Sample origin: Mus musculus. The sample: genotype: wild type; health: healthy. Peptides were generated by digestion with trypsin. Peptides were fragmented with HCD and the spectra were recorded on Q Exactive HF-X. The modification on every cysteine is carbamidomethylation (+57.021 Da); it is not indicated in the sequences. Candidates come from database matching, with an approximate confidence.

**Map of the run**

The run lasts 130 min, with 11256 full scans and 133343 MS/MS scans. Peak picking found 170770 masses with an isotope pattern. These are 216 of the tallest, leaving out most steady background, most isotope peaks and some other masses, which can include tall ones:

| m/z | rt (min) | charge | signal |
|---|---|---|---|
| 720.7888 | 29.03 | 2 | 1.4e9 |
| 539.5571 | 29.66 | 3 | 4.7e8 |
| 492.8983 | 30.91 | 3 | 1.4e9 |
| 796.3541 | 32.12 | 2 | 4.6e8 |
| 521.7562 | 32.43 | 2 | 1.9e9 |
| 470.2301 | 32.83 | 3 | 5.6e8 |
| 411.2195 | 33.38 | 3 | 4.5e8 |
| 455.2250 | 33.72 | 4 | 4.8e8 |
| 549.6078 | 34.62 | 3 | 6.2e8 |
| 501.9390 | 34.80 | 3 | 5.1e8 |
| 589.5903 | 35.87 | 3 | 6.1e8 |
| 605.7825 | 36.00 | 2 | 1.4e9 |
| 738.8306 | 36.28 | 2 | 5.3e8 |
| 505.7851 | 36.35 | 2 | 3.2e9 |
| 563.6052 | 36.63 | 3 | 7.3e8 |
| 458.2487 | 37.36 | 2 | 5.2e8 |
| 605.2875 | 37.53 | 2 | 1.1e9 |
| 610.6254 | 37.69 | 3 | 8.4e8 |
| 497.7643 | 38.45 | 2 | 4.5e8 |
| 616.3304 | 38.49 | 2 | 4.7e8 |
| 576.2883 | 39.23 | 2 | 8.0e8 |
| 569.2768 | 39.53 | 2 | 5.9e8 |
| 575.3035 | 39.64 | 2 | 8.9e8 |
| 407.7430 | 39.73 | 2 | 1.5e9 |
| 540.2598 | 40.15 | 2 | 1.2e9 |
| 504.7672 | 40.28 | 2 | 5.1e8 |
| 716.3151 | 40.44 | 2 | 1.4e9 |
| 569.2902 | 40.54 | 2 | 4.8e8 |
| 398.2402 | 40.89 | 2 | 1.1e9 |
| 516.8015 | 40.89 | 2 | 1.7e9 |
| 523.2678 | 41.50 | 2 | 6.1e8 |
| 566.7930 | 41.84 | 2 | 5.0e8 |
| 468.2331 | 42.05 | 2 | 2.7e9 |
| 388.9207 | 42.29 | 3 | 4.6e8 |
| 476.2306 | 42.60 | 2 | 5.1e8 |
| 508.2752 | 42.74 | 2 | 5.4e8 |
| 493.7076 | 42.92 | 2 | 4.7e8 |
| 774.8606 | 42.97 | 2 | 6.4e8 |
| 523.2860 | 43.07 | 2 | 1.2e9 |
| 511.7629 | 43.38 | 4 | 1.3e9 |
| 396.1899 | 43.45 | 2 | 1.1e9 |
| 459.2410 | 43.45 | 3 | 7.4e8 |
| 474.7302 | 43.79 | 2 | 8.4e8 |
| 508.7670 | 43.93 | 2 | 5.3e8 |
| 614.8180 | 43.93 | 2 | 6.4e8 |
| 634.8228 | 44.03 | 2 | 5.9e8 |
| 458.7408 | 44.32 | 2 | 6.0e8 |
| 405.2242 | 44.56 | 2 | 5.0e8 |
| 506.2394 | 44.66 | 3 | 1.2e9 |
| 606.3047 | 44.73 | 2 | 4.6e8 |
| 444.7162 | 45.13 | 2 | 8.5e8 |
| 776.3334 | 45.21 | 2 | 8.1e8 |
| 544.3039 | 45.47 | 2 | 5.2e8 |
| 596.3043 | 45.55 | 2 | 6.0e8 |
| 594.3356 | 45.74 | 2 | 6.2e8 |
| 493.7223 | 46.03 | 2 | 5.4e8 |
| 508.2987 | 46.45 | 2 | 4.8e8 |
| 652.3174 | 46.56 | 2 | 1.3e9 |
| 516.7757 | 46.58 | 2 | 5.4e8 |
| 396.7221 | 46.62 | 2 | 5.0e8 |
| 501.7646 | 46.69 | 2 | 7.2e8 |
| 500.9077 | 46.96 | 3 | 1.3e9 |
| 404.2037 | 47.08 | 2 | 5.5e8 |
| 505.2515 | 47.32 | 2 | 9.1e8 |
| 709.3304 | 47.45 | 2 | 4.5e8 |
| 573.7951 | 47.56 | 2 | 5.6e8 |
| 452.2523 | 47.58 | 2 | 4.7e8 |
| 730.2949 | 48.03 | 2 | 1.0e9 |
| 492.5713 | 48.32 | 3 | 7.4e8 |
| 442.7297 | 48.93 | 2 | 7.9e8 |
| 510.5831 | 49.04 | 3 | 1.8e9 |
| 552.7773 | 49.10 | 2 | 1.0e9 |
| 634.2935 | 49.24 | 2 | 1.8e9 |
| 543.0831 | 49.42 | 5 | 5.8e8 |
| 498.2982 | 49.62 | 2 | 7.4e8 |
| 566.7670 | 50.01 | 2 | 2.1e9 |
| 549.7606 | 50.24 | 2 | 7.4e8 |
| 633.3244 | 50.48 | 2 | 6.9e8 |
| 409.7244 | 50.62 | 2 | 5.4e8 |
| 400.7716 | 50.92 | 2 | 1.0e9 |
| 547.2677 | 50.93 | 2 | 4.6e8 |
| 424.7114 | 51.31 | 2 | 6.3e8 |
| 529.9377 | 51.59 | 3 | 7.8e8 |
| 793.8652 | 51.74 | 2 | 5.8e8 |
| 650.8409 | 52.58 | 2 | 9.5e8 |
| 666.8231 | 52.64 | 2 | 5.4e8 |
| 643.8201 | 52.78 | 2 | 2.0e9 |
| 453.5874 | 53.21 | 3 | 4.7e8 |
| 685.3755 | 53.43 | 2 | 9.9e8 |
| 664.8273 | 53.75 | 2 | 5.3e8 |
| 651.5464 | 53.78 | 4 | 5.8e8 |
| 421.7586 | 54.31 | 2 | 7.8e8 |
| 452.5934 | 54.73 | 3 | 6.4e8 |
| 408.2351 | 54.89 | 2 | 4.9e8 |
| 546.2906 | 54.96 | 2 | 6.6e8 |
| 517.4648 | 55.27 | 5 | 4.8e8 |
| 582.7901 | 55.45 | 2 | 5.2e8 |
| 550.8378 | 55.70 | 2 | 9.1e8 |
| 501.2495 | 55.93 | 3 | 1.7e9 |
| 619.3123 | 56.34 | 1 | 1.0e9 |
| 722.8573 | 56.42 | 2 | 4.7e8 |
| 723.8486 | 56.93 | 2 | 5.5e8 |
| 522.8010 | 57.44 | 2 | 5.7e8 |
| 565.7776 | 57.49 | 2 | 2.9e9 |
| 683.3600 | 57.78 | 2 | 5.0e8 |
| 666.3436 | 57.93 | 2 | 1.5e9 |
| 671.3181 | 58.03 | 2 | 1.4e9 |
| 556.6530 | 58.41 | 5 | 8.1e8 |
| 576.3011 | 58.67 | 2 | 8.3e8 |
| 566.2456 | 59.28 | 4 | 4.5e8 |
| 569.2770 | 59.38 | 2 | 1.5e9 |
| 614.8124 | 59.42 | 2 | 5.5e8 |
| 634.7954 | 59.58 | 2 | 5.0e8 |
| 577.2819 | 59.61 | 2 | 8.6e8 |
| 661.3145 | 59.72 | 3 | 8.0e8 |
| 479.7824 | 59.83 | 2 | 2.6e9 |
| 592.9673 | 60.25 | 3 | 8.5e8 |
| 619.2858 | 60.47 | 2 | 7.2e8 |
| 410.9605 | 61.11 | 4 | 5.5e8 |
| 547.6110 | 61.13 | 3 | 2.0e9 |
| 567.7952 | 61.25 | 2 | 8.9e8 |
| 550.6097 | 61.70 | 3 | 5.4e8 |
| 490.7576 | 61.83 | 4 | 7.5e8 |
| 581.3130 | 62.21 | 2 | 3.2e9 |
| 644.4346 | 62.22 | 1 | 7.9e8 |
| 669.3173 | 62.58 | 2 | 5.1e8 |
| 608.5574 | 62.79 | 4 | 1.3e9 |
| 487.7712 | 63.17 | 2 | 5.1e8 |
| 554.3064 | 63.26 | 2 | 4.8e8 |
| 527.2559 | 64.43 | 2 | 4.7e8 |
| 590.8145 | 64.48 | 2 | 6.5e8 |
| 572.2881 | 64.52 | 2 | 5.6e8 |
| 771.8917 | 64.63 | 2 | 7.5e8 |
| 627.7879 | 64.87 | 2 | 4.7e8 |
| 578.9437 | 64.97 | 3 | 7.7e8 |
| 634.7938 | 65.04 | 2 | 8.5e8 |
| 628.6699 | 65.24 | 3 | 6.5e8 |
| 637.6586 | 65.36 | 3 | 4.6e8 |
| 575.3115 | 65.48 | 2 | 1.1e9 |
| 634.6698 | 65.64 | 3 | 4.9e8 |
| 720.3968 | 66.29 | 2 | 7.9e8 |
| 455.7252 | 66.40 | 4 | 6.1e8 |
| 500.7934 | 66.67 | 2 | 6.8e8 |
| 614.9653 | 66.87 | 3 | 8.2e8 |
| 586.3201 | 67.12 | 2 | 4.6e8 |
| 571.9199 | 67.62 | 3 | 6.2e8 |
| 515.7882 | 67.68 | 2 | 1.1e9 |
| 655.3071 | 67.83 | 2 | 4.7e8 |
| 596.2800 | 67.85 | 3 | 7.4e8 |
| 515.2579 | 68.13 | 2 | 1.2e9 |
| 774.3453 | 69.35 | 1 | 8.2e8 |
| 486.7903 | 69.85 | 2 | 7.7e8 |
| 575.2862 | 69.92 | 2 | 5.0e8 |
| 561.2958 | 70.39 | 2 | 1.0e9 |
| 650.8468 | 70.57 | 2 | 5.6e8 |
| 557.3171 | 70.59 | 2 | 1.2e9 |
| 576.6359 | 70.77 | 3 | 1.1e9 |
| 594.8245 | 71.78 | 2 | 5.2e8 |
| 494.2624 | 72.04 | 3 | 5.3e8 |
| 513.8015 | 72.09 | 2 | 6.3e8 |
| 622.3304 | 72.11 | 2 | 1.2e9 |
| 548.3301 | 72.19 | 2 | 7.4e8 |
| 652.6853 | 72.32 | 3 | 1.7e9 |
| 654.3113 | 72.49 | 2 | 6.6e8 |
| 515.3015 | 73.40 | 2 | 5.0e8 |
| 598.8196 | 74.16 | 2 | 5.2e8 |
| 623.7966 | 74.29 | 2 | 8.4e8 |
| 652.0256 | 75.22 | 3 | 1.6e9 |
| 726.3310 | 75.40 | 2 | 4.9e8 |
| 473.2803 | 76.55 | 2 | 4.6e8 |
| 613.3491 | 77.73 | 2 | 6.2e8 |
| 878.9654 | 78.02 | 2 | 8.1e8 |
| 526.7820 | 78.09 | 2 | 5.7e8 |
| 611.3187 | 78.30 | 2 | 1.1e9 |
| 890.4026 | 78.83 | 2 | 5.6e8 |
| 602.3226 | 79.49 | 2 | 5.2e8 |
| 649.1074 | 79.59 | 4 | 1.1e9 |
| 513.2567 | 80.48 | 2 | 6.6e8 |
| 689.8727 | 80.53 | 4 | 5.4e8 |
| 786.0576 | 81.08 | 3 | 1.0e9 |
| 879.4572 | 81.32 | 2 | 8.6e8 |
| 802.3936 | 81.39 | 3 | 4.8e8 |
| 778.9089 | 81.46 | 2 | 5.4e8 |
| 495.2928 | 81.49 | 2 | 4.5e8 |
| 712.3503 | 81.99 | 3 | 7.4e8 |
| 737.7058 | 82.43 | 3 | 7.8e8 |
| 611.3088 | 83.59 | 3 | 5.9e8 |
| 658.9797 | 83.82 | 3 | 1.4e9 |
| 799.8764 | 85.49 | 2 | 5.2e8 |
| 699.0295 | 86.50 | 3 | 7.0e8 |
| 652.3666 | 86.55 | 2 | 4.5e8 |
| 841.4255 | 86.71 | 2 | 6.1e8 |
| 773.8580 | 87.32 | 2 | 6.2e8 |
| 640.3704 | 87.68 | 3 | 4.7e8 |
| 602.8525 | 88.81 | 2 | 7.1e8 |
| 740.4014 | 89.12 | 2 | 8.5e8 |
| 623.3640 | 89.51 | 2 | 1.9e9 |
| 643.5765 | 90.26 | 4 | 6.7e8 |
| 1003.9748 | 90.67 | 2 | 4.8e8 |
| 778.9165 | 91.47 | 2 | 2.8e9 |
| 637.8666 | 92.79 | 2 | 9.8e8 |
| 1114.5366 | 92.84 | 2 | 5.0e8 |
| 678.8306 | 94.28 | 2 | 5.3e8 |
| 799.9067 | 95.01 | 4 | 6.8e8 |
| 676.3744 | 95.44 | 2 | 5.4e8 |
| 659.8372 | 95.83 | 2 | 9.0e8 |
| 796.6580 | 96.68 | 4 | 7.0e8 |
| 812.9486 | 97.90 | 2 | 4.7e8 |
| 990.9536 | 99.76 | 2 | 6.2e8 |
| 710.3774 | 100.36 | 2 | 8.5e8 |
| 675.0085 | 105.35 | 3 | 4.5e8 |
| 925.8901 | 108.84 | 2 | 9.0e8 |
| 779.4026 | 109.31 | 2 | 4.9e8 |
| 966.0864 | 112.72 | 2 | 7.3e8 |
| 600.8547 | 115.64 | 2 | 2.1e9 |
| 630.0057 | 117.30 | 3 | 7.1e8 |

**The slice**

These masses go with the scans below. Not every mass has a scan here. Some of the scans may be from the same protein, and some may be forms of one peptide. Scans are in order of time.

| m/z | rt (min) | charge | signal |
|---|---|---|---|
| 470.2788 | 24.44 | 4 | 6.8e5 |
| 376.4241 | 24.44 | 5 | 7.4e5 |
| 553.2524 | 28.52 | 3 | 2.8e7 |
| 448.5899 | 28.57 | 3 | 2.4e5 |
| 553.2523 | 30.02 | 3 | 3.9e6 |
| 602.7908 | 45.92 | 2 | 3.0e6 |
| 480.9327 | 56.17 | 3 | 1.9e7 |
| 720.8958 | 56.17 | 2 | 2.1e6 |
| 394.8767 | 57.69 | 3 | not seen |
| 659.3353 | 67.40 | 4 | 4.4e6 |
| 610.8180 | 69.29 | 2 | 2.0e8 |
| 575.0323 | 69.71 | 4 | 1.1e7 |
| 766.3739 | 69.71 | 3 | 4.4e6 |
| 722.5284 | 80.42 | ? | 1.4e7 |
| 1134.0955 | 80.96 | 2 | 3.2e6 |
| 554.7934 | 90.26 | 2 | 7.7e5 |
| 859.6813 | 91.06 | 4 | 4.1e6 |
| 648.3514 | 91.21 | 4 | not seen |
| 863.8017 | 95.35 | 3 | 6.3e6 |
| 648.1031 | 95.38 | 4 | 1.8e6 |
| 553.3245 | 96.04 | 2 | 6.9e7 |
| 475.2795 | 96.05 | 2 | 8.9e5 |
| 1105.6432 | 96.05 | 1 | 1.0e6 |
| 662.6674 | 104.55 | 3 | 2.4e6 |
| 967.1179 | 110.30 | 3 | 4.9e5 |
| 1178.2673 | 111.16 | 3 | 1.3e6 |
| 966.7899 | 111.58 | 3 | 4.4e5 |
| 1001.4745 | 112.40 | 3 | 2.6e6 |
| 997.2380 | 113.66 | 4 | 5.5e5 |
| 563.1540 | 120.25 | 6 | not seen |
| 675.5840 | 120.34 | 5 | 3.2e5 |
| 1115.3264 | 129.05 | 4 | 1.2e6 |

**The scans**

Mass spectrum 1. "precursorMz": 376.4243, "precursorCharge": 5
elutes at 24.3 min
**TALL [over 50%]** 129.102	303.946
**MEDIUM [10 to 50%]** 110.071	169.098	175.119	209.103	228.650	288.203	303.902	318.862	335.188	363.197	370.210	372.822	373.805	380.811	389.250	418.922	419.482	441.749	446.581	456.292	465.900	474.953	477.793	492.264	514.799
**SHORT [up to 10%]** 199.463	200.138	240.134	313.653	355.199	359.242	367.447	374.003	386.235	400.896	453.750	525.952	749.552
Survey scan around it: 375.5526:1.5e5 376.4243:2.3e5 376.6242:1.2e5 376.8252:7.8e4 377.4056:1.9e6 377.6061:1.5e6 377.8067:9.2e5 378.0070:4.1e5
Best match: QQAKPAATKPATTKPLAR
Conf.: fairly high, 90%
Close rivals: none in contention
Protein: Collagen alpha-3(VI) chain (Col6a3, E9PWQ3)
Interpreted peaks:
456.292,y4
228.650,y4 2+
477.793,y9 2+
318.862,y9 3+
418.922,y12 3+
372.822,p-H2O 5+
474.953,y14 3+
175.119,y1
240.134,int PAA
359.242,y3

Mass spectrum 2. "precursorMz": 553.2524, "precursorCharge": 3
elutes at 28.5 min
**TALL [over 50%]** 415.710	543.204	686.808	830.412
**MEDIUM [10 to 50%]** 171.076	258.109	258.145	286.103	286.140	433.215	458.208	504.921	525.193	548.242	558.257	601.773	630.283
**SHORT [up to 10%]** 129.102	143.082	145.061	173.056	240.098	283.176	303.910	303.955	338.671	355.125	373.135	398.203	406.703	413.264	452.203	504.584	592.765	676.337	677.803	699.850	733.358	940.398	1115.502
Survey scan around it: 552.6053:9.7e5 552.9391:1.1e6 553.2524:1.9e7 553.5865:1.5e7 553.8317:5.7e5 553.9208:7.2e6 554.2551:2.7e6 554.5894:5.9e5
Best match: DGIP(ox)GSP(ox)GDPGKDGGSGR
Conf.: medium, 75%
Close rivals: none of these [very low, 25%]
Protein: Collagen alpha-3(VI) chain (Col6a3, E9PWQ3), if the peptide is right
Interpreted peaks:
415.710,y9 2+
686.808,y15 2+
543.204,int P(ox)GSP(ox)GD
830.412,y9
558.257,y12 2+
458.208,y15 3+
258.109,int P(ox)GS
286.103,int P(ox)GD
433.215,y5
601.773,y13 2+
548.242,y6
286.140,b3
171.076,int P(ox)G
258.145,a3
630.283,y14 2+
373.135,int SP(ox)GD
677.803,y15-H2O 2+
173.056,b2
592.765,y13-H2O 2+
1115.502,y12
733.358,y8
338.671,y7 2+
143.082,int P(ox)G-CO
283.176,int PGK
240.098,int P(ox)GS-H2O
145.061,a2
398.203,int DPGK
676.337,y7
406.703,y9-H2O 2+

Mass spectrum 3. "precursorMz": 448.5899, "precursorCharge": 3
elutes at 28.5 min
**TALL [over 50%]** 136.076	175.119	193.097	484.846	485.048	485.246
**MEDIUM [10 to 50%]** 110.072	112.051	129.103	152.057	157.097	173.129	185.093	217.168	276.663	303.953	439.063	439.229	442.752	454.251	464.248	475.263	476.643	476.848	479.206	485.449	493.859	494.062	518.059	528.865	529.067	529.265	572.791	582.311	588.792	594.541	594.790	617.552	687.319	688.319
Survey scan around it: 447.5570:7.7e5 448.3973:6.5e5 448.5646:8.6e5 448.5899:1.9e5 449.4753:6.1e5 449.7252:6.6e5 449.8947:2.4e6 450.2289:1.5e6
Best match: KTQPPPLQAAHR
Conf.: fairly high, 90%
Close rivals: none in contention
Protein: Collagen alpha-3(VI) chain (Col6a3, E9PWQ3)
Interpreted peaks:
175.119,y1
110.072,H immonium
276.663,b5 2+
454.251,y4
582.311,y5

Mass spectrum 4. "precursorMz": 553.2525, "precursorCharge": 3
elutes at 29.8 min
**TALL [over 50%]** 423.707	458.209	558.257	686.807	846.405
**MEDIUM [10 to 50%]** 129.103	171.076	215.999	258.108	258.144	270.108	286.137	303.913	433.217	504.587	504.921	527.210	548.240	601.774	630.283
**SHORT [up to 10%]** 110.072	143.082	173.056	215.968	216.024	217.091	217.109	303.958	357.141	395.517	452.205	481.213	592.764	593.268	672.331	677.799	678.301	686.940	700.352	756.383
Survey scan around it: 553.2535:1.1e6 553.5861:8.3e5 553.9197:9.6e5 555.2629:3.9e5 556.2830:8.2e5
Best match: DGIP(ox)GSPGDP(ox)GKDGGSGR
Conf.: medium, 75%
Close rivals: none of these [very low, 25%]
Protein: Collagen alpha-3(VI) chain (Col6a3, E9PWQ3), if the peptide is right
Interpreted peaks:
686.807,y15 2+
423.707,y9 2+
458.209,y15 3+
558.257,y12 2+
846.405,y9
527.210,int P(ox)GSPGD
258.108,int P(ox)GS
601.774,y13 2+
171.076,int P(ox)G
433.217,y5
286.137,b3
548.240,y6
270.108,int PGD
258.144,a3
630.283,y14 2+
678.301,y15-NH3 2+
677.799,y15-H2O 2+
357.141,int SPGD
173.056,b2
593.268,y13-NH3 2+
592.764,y13-H2O 2+
143.082,int P(ox)G-CO
481.213,y10 2+
217.109,y5 2+

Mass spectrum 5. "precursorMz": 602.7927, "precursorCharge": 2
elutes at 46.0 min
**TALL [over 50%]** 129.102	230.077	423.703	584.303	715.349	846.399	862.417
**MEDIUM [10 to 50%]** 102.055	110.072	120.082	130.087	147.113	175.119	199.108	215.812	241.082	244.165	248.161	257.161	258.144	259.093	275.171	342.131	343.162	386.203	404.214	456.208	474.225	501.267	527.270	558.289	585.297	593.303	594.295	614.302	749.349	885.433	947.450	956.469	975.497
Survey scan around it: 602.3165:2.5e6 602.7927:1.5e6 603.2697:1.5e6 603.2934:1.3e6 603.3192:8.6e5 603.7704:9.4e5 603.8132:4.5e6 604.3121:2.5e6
Best match: NN(deam)LFTSSAGHR
Conf.: low, 60%
Close rivals: N(deam)NLFTSSAGHR [low, 40%]
Protein: Collagen alpha-3(VI) chain (Col6a3, E9PWQ3)
Interpreted peaks, assuming the first:
230.077,b2
715.349,y7
862.417,y8
343.162,b3
614.302,y6
110.072,H immonium
175.119,y1
527.270,y5
975.497,y9
120.082,F immonium

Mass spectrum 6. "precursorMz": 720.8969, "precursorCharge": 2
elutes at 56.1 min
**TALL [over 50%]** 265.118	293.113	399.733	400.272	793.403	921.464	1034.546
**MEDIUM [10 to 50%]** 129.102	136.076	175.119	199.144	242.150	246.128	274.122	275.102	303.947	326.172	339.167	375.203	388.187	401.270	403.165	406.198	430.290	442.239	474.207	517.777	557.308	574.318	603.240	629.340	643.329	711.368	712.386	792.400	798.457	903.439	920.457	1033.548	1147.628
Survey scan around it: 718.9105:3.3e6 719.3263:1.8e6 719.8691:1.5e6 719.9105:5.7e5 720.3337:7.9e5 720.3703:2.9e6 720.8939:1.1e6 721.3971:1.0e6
Best match: VVESLDVGPDRVR
Conf.: fairly high, 90%
Close rivals: none in contention
Protein: Collagen alpha-3(VI) chain (Col6a3, E9PWQ3)
Interpreted peaks:
399.733,y7 2+
175.119,y1
557.308,y10 2+
643.329,b6
798.457,y7
430.290,y3
712.386,p-NH3 2+
199.144,b2
Likely co-fragmented peptide: EYLLQYNDPKR, 2+, precursor 719.87. Ions: b2 293.113, b3 406.198, y5 629.340, y6 792.400, y7 920.457, y8 1033.548

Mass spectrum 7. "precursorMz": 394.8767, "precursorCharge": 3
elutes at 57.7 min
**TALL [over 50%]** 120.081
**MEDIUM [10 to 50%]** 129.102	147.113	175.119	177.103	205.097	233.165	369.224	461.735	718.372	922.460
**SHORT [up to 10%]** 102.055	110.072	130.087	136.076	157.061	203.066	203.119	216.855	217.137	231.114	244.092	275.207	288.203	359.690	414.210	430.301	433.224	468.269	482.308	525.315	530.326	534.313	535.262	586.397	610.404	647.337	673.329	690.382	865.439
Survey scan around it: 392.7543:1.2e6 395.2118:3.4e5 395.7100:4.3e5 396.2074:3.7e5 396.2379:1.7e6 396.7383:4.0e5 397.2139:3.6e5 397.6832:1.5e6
Best match: IFGFANEEKK
Conf.: high, 99%
Close rivals: none in contention
Protein: Macrophage mannose receptor 1 (Mrc1, Q61830)
Interpreted peaks:
120.081,F immonium
177.103,int FG-CO
129.102,y1-H2O
718.372,y6
233.165,a2
205.097,int FG
147.113,y1
461.735,y8 2+
922.460,y8
647.337,y5
102.055,E immonium
275.207,y2
130.087,y1-NH3
535.262,y9 2+
433.224,y7 2+
244.092,int NE
865.439,y7
359.690,y6 2+

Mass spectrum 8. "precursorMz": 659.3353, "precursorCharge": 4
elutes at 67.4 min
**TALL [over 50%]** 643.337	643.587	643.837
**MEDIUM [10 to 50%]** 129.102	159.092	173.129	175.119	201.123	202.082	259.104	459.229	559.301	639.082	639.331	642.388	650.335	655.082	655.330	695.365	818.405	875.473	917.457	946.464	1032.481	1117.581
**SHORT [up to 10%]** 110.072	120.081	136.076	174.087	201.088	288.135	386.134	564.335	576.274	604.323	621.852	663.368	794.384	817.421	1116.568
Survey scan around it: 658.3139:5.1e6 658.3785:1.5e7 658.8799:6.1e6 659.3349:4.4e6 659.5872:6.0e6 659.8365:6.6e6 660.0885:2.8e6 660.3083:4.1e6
Best match: TRPEFYLNSHM(ox)DQQGVISAIRR
Conf.: low, 60%
Close rivals: none of these [low, 40%]
Protein: Collagen alpha-3(VI) chain (Col6a3, E9PWQ3), if the peptide is right
Interpreted peaks:
643.587,p-CH4SO 4+ isotope
643.837,p-CH4SO 4+ 2nd isotope
643.337,p-CH4SO 4+
655.082,p-NH3 4+
655.330,p-NH3 4+ isotope
175.119,y1
695.365,y12 2+
794.384,b6
110.072,H immonium
621.852,y11 2+
136.076,Y immonium
663.368,y12-CH4SO 2+
120.081,F immonium
564.335,y10 2+

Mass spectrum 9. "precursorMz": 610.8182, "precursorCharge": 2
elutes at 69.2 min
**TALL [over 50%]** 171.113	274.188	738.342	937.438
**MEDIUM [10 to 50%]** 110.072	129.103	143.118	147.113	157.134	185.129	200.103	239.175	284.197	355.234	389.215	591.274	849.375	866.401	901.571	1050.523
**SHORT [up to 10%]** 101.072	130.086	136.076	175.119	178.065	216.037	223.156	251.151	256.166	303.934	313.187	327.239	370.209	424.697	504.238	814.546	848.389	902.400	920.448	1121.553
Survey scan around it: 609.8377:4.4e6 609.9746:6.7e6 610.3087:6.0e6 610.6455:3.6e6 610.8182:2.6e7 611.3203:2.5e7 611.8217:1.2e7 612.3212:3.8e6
Best match: VAIAQFSDDVR
Conf.: high, 99%
Close rivals: none in contention
Protein: Collagen alpha-3(VI) chain (Col6a3, E9PWQ3)
Interpreted peaks:
937.438,y8
738.342,y6
274.188,y2
171.113,b2
866.401,y7
284.197,b3
591.274,y5
143.118,a2
1050.523,y9
849.375,y7-NH3
185.129,int AI
157.134,int AI-CO
389.215,y3
355.234,b4
200.103,int AQ
424.697,y7-H2O 2+
175.119,y1
313.187,int IAQ
101.072,Q immonium
848.389,y7-H2O
1121.553,y10
504.238,y4
256.166,int AIA
327.239,a4

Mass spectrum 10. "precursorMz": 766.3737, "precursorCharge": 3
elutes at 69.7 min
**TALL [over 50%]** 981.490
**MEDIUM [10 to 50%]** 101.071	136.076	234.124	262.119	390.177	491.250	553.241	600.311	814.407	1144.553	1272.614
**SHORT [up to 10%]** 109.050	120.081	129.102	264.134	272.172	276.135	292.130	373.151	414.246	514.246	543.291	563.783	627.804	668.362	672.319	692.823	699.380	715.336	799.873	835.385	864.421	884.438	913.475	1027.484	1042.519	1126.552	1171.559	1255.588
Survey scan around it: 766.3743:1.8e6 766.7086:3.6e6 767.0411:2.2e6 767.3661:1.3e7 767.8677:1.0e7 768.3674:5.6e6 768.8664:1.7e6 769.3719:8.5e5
Best match: KHPDADSLYVEEVDVGEAAPR
Conf.: high, 99%
Close rivals: none in contention
Protein: Aminoacyl tRNA synthase complex-interacting multifunctional protein 1 (Aimp1, P31230)
Interpreted peaks:
600.311,y6
814.407,y8
136.076,Y immonium
1255.588,b11
699.380,y7
692.823,b12 2+
913.475,y9
1027.484,b9
1126.552,b10
272.172,y2
1171.559,y11
864.421,b8
1042.519,y10
414.246,y4
514.246,b9 2+
563.783,b10 2+
799.873,b14 2+
543.291,y5

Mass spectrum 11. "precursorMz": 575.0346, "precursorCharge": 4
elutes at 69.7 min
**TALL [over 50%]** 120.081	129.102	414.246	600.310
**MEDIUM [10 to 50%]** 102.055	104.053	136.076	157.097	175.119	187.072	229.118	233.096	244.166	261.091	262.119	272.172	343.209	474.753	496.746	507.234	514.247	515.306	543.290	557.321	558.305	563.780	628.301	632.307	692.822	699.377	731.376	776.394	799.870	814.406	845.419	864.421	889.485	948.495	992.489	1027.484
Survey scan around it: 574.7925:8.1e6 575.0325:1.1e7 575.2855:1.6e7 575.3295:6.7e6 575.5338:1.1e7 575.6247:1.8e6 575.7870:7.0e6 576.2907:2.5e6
Same neutral mass as scan 10, at another charge and at about the same time. Shared peaks include scan 10's b12 2+, b14 2+, y2, y4, y5, y6, y7 and y8.
Best match: KHPDADSLYVEEVDVGEAAPR
Conf.: high, 99%
Close rivals: none in contention
Protein: Aminoacyl tRNA synthase complex-interacting multifunctional protein 1 (Aimp1, P31230)
Interpreted peaks:
600.310,y6
414.246,y4
136.076,Y immonium
175.119,y1
543.290,y5
692.822,b12 2+
814.406,y8
343.209,y3
628.301,b11 2+
272.172,y2
1027.484,b9
102.055,E immonium
514.247,b9 2+
864.421,b8
799.870,b14 2+
187.072,int DA
229.118,int VE
699.377,y7
563.780,b10 2+
Likely co-fragmented peptide: GVFNVQMEPK, 2+, precursor 574.79. Ions: b2 157.097, y2 244.166, y5 632.307, y6 731.376, y7 845.419, y8 992.489

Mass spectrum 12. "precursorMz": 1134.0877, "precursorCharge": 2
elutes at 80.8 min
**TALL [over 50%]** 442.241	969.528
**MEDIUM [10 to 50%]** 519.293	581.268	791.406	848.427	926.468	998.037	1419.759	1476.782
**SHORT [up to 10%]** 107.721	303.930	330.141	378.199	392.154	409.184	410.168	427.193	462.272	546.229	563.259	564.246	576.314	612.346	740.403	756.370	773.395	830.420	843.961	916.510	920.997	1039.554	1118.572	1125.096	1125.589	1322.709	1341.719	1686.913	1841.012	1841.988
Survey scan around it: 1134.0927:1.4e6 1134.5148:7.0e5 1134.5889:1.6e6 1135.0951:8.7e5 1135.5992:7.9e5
Best match: GSQGPPGPIGPP(ox)GLIGEQGIP(ox)GPR
Conf.: medium, 65%
Close rivals: none of these [very low, 35%]
Protein: Collagen alpha-3(VI) chain (Col6a3, E9PWQ3), if the peptide is right
Interpreted peaks:
969.528,y20 2+
442.241,y4
1476.782,y15
998.037,y21 2+
1419.759,y14
791.406,b9
926.468,y9
848.427,b10
581.268,b7
519.293,int PPGPIG
1686.913,y17
1125.589,p-NH3 2+
462.272,int PPGPI
612.346,y6
1322.709,y13
773.395,b9-H2O
1039.554,y10
740.403,y7
843.961,y17 2+
830.420,b10-H2O
330.141,b4
920.997,y19 2+
427.193,b5
563.259,b7-H2O
1341.719,b15
1125.096,p-H2O 2+
564.246,b7-NH3
409.184,b5-H2O
410.168,b5-NH3

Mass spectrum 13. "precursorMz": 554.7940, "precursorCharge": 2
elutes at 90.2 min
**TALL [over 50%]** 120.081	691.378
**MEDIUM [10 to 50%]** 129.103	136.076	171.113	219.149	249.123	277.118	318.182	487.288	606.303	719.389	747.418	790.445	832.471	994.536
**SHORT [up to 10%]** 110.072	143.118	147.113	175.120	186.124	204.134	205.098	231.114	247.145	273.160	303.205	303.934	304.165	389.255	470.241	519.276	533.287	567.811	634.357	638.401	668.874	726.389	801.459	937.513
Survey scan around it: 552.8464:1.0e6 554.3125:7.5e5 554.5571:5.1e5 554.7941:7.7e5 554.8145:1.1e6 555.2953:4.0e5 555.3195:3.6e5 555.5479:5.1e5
Best match: EFILSCLAR
Conf.: high, 99%
Close rivals: none in contention
Protein: Nuclear receptor-binding protein 2 (Nrbp2, Q91V36)
Interpreted peaks:
120.081,F immonium
606.303,y5
719.389,y6
249.123,a2
832.471,y7
277.118,b2
175.120,y1
519.276,y4
Likely co-fragmented peptide: IGFVGFPSVGK, 2+, precursor 554.31. Ions: y1 147.113, b2 171.113, y2 204.134, y3 303.205, b3 318.182, y5 487.288, y6 634.357, y7 691.378, y8 790.445, y9 937.513, y10 994.536

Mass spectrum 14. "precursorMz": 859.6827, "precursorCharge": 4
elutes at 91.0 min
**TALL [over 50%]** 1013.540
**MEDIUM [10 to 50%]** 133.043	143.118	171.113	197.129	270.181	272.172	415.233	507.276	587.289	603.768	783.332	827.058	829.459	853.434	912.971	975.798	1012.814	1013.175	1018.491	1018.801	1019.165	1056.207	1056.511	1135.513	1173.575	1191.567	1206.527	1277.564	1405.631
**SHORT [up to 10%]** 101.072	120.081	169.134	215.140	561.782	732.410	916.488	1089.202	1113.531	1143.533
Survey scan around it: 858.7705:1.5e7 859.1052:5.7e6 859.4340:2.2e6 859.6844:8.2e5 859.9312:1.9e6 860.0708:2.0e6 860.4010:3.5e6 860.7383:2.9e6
Best match: VAVIQFSEDSKMEFPLNAHFSKDEVQNAVR
Conf.: low, 60%
Close rivals: none of these [low, 40%]
Protein: Collagen alpha-3(VI) chain (Col6a3, E9PWQ3), if the peptide is right
Interpreted peaks:
171.113,b2
270.181,b3
1018.491,y26 3+
975.798,y25 3+
143.118,a2
912.971,y16 2+
101.072,Q immonium
1089.202,y28 3+
120.081,F immonium
Likely co-fragmented peptide: GIFCHYLEDAAQCPSPPSYIPR, 3+, precursor 860.07. Ions: y2 272.172, y7 829.459, y8 916.488, y9 1013.540, y10 1173.575, b10 1206.527, b11 1277.564

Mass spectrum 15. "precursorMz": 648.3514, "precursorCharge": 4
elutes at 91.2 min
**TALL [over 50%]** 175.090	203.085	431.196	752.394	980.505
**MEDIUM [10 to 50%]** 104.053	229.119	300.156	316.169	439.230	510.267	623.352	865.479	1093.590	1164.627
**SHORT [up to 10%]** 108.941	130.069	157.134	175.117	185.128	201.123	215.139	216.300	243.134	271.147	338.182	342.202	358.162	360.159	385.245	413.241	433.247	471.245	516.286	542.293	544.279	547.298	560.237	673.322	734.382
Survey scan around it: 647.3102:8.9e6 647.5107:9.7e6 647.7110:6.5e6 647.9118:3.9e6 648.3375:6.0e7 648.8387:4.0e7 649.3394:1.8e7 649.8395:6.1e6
Best match: no peptide assigned

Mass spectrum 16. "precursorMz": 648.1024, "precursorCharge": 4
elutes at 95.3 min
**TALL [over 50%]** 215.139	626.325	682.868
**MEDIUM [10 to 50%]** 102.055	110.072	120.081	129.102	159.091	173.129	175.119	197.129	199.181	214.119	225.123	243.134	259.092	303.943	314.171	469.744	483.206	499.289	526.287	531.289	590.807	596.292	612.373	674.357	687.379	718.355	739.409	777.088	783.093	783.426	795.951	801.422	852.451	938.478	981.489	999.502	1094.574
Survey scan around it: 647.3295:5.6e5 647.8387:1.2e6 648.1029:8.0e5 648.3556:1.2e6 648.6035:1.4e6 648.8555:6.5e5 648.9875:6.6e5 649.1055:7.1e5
Best match: EIEELKQELILAEIHNGVEQVR
Conf.: high, 99%
Close rivals: none in contention
Protein: Aminoacyl tRNA synthase complex-interacting multifunctional protein 1 (Aimp1, P31230)
Interpreted peaks:
682.868,y12 2+
626.325,y11 2+
215.139,a2
739.409,y13 2+
801.422,y7
938.478,y8
469.744,y8 2+
783.426,y20 3+ isotope
981.489,b8-H2O
526.287,y9 2+
687.379,y6
110.072,H immonium
102.055,a1
499.289,int ELKQ
483.206,b4-H2O
783.093,y20 3+
590.807,y10 2+
314.171,int LAE
259.092,int EE
243.134,b2
225.123,b2-H2O
175.119,y1
1094.574,b19 2+
795.951,y14 2+
531.289,y4
999.502,b8
852.451,b7-H2O
596.292,b5-H2O
674.357,y12-NH3 2+

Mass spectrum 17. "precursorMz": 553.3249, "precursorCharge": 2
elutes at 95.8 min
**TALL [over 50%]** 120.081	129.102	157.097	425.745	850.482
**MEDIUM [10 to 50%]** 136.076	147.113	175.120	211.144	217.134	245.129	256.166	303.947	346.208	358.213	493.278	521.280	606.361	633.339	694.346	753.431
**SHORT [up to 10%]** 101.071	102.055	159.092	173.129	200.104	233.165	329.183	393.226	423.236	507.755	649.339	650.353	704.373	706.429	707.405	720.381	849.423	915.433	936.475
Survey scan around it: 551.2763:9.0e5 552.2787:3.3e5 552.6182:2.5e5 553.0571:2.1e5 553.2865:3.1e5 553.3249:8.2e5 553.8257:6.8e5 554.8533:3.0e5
Best match: GVVPFIFQAK
Conf.: high, 99%
Close rivals: none in contention
Protein: Collagen alpha-3(VI) chain (Col6a3, E9PWQ3)
Interpreted peaks:
850.482,y7
425.745,y7 2+
129.102,a2
120.081,F immonium
157.097,b2
606.361,y5
753.431,y6
217.134,int PF-CO
245.129,int PF
493.278,y4
256.166,b3
358.213,int PFI
346.208,y3
633.339,int PFIFQ
147.113,y1
704.373,int PFIFQA
101.071,Q immonium
200.104,int QA
329.183,y3-NH3
Likely co-fragmented peptide: RWFGFLEAQQAFR, 3+, precursor 552.62. Ions: y1 175.120, y3 393.226, y4 521.280, y5 649.339, b5 694.346, y6 720.381, y7 849.423, b7 936.475

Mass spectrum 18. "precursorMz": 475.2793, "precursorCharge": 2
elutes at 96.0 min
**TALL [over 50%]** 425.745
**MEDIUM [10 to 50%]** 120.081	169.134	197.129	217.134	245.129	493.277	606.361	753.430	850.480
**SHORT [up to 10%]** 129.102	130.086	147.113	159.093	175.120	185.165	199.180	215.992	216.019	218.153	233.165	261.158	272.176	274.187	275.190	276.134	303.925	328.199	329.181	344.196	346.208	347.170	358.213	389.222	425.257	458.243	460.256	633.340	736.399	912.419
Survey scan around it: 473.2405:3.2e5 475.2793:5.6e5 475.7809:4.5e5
Against scan 17, the neutral mass is about 156.09 Da lighter. The two peak together, so the shorter may have broken off the longer in the ion source. Shared peaks include scan 17's y1, y3, y4, y5, y6, y7 and y7 2+.
Best match: VPFIFQAK
Conf.: high, 99%
Close rivals: none in contention
Protein: Collagen alpha-3(VI) chain (Col6a3, E9PWQ3)
Interpreted peaks:
425.745,y7 2+
753.430,y6
606.361,y5
217.134,int PF-CO
245.129,int PF
493.277,y4
850.480,y7
169.134,a2
197.129,b2
120.081,F immonium
129.102,y1-H2O
358.213,int PFI
233.165,int FI-CO
261.158,int FI
147.113,y1
346.208,y3
276.134,int FQ
329.181,y3-NH3
328.199,y3-H2O
389.222,int IFQ
633.340,int PFIFQ
344.196,b3
347.170,int FQA
130.086,y1-NH3
460.256,int IFQA
736.399,y6-NH3

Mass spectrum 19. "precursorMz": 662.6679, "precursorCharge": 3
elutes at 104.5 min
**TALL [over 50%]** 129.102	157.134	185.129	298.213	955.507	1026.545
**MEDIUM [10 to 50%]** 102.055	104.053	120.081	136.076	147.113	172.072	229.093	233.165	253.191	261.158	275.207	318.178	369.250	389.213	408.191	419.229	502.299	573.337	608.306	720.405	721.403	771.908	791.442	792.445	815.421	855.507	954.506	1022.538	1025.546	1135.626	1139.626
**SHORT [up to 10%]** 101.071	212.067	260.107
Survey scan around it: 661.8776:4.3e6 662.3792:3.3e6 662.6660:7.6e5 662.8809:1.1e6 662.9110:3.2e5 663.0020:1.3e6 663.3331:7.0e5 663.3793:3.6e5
Best match: NGGQSPYFIGMLISMDKK
Conf.: high, 99%
Close rivals: none in contention
Protein: Macrophage mannose receptor 1 (Mrc1, Q61830)
Interpreted peaks:
129.102,y1-H2O
120.081,F immonium
136.076,Y immonium
1022.538,y9
172.072,b2
771.908,y13 2+
608.306,y5
104.053,M immonium
815.421,y14 2+
275.207,y2
229.093,b3
147.113,y1
1135.626,y10
408.191,int PYF
212.067,b3-NH3
101.071,Q immonium
Likely co-fragmented peptide: ALLAYAFALAGNK, 2+, precursor 661.88. Ions: b2 185.129, y2 261.158, b3 298.213, y3 318.178, b4 369.250, y4 389.213, y5 502.299, y6 573.337, y7 720.405, y8 791.442, y9 954.506, y10 1025.546

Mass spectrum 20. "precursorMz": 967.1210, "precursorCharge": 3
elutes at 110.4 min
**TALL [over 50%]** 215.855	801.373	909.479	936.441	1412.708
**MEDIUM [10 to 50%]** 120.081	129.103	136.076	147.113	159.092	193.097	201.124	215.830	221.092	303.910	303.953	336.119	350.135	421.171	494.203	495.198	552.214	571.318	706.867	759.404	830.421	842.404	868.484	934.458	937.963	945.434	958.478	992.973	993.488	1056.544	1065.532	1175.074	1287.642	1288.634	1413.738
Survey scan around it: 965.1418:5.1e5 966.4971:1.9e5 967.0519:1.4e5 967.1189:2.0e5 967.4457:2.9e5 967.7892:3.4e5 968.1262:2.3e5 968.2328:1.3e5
Best match: GYEAMYSLLGNAN(deam)GAVCAFPFKFENK
Conf.: medium, 70%
Close rivals: GYEAMYSLLGN(deam)ANGAVCAFPFKFENK [very low, 15%]
Protein: Macrophage mannose receptor 1 (Mrc1, Q61830)
Interpreted peaks, assuming the first:
909.479,y7
936.441,y17 2+
193.097,a2
136.076,Y immonium
221.092,b2
120.081,F immonium
1056.544,y8
421.171,b4
129.103,y1-H2O
147.113,y1
350.135,b3
992.973,y18 2+
552.214,b5
842.404,y15-NH3 2+

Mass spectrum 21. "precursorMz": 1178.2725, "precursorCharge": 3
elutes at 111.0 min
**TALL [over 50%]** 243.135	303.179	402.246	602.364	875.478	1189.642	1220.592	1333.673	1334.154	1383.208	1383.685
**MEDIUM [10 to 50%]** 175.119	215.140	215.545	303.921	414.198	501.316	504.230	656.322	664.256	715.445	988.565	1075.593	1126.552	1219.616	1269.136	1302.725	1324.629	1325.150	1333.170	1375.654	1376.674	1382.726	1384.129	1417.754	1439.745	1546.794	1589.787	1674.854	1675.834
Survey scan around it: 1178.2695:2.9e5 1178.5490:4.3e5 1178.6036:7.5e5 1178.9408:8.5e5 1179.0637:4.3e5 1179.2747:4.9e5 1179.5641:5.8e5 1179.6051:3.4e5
Best match: LEIGQDLVQVSVAQYADTVKPEFYLNSYTNK
Conf.: low, 60%
Close rivals: none of these [low, 40%]
Protein: Collagen alpha-3(VI) chain (Col6a3, E9PWQ3), if the peptide is right
Interpreted peaks:
243.135,b2
1333.673,y23 2+ isotope
1219.616,y21 2+
1375.654,y11
414.198,int IGQD
1269.136,y22 2+
1333.170,y23 2+
215.140,a2
656.322,b6
1324.629,y23-NH3 2+
1126.552,y19 2+
Likely co-fragmented peptide: MGFCSVQEDINSLCLTVVQR, 2+, precursor 1178.55. Ions: y1 175.119, y2 303.179, y3 402.246, y4 501.316, y5 602.364, y6 715.445, y7 875.478, y8 988.565, y9 1075.593, y10 1189.642, y11 1302.725, y12 1417.754, y13 1546.794, y14 1674.854

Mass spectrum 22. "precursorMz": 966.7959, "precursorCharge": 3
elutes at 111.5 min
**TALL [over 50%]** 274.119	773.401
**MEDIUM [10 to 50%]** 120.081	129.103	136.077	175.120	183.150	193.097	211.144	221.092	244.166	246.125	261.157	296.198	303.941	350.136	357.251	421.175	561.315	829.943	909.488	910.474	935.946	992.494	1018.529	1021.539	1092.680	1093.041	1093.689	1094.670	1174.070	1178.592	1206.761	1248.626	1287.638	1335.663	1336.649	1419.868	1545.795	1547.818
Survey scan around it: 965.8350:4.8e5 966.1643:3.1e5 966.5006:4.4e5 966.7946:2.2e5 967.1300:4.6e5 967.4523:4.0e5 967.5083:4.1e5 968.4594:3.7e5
Best match: GYEAMYSLLGNANGAVCAFPFKFENK
Conf.: fairly high, 90%
Close rivals: none in contention
Protein: Macrophage mannose receptor 1 (Mrc1, Q61830)
Interpreted peaks:
935.946,y17 2+
909.488,y7
992.494,y18 2+
193.097,a2
136.077,Y immonium
221.092,b2
1174.070,y21 2+
1287.638,y10
350.136,b3
129.103,y1-H2O
120.081,F immonium
261.157,y2
421.175,b4

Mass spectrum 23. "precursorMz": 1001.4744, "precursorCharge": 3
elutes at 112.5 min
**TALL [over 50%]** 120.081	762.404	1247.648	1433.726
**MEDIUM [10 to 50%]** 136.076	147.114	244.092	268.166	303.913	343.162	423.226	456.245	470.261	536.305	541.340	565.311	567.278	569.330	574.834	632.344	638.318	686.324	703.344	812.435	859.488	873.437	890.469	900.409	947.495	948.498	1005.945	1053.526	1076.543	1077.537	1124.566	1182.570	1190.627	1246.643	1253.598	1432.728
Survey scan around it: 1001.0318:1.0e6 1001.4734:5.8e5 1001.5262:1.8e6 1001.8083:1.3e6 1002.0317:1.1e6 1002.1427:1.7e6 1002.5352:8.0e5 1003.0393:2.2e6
Best match: VSVMANTPSGPVEAFDFAEYQPELFEK
Conf.: fairly high, 90%
Close rivals: none in contention
Protein: Collagen alpha-3(VI) chain (Col6a3, E9PWQ3)
Interpreted peaks:
762.404,y6
120.081,F immonium
423.226,y3
1053.526,y8
890.469,y7
1182.570,y9
136.076,Y immonium
1253.598,y10
703.344,b7
873.437,y7-NH3
686.324,b7-NH3
567.278,int PSGPVE
343.162,int TPSG
536.305,y4
147.114,y1
268.166,b3-H2O
Likely co-fragmented peptide: LIQDVWGIEGPIDAAFTR, 2+, precursor 1001.03. Ions: b4 470.261, y5 565.311, b5 569.330, b7 812.435, y9 947.495, y10 1076.543, y12 1246.643, y13 1432.728

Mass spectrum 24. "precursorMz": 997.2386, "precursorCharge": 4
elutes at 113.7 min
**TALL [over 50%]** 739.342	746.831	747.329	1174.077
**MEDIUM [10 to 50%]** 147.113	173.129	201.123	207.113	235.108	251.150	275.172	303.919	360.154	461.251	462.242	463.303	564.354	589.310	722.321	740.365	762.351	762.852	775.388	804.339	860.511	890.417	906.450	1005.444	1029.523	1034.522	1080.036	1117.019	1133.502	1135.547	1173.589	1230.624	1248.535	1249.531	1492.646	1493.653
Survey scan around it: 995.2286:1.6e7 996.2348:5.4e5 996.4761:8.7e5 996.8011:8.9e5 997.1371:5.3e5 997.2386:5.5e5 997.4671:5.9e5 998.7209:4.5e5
Best match: not identified

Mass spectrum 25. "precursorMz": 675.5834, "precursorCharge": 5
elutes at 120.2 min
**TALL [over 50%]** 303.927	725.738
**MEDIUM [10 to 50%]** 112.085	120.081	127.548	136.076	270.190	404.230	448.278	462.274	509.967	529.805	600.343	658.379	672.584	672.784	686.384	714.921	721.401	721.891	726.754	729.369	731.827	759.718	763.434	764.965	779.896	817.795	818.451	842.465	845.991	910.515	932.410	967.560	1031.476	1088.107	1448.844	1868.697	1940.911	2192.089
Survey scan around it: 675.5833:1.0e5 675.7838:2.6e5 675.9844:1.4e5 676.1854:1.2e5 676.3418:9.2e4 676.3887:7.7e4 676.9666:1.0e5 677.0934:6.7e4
Best match: LRPKGGSQVYIGNALEYVLKNIFQRPLGSR
Conf.: fairly high, 90%
Close rivals: none in contention
Protein: Collagen alpha-3(VI) chain (Col6a3, E9PWQ3)
Interpreted peaks:
725.738,y19 3+
714.921,y12 2+
136.076,Y immonium
763.434,y20 3+
120.081,F immonium
845.991,y14 2+
817.795,y21 3+
910.515,y15 2+
721.401,b14 2+
842.465,b16 2+
462.274,b9 2+
658.379,y11 2+
1088.107,y19 2+
600.343,b11 2+
270.190,b2
404.230,b8-NH3 2+
509.967,y13 3+

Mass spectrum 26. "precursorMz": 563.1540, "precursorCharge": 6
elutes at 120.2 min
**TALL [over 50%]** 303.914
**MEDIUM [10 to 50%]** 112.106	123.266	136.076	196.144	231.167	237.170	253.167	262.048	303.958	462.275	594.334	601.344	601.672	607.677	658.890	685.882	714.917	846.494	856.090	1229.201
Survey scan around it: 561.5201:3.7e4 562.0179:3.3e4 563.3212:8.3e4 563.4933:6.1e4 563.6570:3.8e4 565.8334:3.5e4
Best match: LRPKGGSQVYIGNALEYVLKNIFQRPLGSR
Conf.: low, 60%
Close rivals: none of these [low, 40%]
Protein: Collagen alpha-3(VI) chain (Col6a3, E9PWQ3), if the peptide is right
Interpreted peaks:
136.076,Y immonium
594.334,y10 2+
462.275,b9 2+
714.917,y12 2+
685.882,b13 2+
253.167,b2-NH3

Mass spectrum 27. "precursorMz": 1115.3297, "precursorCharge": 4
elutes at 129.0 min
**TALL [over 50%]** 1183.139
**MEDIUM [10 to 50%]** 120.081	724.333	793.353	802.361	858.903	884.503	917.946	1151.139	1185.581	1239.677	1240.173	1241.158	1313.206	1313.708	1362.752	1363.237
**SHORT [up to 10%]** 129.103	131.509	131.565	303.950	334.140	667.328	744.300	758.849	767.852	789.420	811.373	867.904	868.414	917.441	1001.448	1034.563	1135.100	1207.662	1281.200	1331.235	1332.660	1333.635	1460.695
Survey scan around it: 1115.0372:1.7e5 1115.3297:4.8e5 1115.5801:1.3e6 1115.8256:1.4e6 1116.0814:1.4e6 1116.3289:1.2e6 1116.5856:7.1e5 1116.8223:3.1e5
Best match: AADEDELKEIAFDSSLVFIPAEFRPAPLQNM(ox)LPSLMAPLR
Conf.: fairly high, 90%
Close rivals: none in contention
Protein: Collagen alpha-3(VI) chain (Col6a3, E9PWQ3)
Interpreted peaks:
1183.139,y21 2+
1313.708,y23 2+ isotope
1151.139,y21-CH4SO 2+
1313.206,y23 2+
1240.173,y22 2+ isotope
1185.581,b11
802.361,b15-H2O 2+
1362.752,y24 2+
884.503,y8
1239.677,y22 2+
858.903,b16-H2O 2+
120.081,F immonium
917.946,b17 2+ isotope
724.333,b13 2+
1034.563,y18 2+
917.441,b17 2+
767.852,b14 2+
744.300,b7
811.373,b15 2+
1001.448,b9
758.849,b14-H2O 2+
334.140,int AFD
867.904,b16 2+

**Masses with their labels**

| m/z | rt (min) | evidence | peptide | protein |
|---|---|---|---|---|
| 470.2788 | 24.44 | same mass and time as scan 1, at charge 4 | QQAKPAATKPATTKPLAR | Col6a3 |
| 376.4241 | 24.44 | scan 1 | QQAKPAATKPATTKPLAR | Col6a3 |
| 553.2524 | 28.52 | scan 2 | DGIP(ox)GSP(ox)GDPGKDGGSGR (uncertain) | Col6a3, if the peptide is right |
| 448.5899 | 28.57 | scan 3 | KTQPPPLQAAHR | Col6a3 |
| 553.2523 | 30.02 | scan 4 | DGIP(ox)GSPGDP(ox)GKDGGSGR (uncertain) | Col6a3, if the peptide is right |
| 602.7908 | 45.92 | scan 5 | NN(deam)LFTSSAGHR (site uncertain) | Col6a3 |
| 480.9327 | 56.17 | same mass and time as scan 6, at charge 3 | VVESLDVGPDRVR | Col6a3 |
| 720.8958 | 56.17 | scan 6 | VVESLDVGPDRVR | Col6a3 |
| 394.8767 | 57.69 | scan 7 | IFGFANEEKK | Mrc1 |
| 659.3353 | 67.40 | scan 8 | TRPEFYLNSHM(ox)DQQGVISAIRR (uncertain) | Col6a3, if the peptide is right |
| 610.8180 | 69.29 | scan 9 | VAIAQFSDDVR | Col6a3 |
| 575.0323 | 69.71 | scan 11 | KHPDADSLYVEEVDVGEAAPR | Aimp1 |
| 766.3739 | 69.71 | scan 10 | KHPDADSLYVEEVDVGEAAPR | Aimp1 |
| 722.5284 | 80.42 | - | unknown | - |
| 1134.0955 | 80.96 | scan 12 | GSQGPPGPIGPP(ox)GLIGEQGIP(ox)GPR (uncertain) | Col6a3, if the peptide is right |
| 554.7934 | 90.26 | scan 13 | EFILSCLAR | Nrbp2 |
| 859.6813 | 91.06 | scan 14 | VAVIQFSEDSKMEFPLNAHFSKDEVQNAVR (uncertain) | Col6a3, if the peptide is right |
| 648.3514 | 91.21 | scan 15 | unknown | - |
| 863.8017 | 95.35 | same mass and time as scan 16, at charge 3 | EIEELKQELILAEIHNGVEQVR | Aimp1 |
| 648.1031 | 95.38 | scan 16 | EIEELKQELILAEIHNGVEQVR | Aimp1 |
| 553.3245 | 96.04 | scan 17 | GVVPFIFQAK | Col6a3 |
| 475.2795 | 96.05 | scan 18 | VPFIFQAK | Col6a3 |
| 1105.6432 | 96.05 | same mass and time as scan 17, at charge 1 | GVVPFIFQAK | Col6a3 |
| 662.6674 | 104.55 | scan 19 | NGGQSPYFIGMLISMDKK | Mrc1 |
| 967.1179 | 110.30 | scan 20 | GYEAMYSLLGNAN(deam)GAVCAFPFKFENK (site uncertain) | Mrc1 |
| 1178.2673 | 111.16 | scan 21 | LEIGQDLVQVSVAQYADTVKPEFYLNSYTNK (uncertain) | Col6a3, if the peptide is right |
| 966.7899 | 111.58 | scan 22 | GYEAMYSLLGNANGAVCAFPFKFENK | Mrc1 |
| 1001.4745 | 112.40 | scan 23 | VSVMANTPSGPVEAFDFAEYQPELFEK | Col6a3 |
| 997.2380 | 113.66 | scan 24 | unknown | - |
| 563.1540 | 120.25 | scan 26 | LRPKGGSQVYIGNALEYVLKNIFQRPLGSR (uncertain) | Col6a3, if the peptide is right |
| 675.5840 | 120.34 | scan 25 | LRPKGGSQVYIGNALEYVLKNIFQRPLGSR | Col6a3 |
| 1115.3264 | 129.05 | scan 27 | AADEDELKEIAFDSSLVFIPAEFRPAPLQNM(ox)LPSLMAPLR | Col6a3 |

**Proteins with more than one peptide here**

- Scans 1, 3, 5, 6, 9, 17, 18, 23, 25 and 27: 10 peptides of Collagen alpha-3(VI) chain (Col6a3, E9PWQ3). These scans cover residues 533-543, 585-624, 874-884, 966-975, 1051-1063, 1299-1328, 1884-1910, 3089-3106 and 3194-3205 of its 3284 residues. Scans 2, 4, 8, 12, 14, 21 and 26 may belong here too.
- Scans 7, 19, 20 and 22: 3 peptides of Macrophage mannose receptor 1 (Mrc1, Q61830). These scans cover residues 152-177, 854-871 and 958-967 of its 1456 residues.
- Scans 10, 11 and 16: 2 peptides of Aminoacyl tRNA synthase complex-interacting multifunctional protein 1 (Aimp1, P31230). These scans cover residues 58-79 and 165-185 of its 310 residues.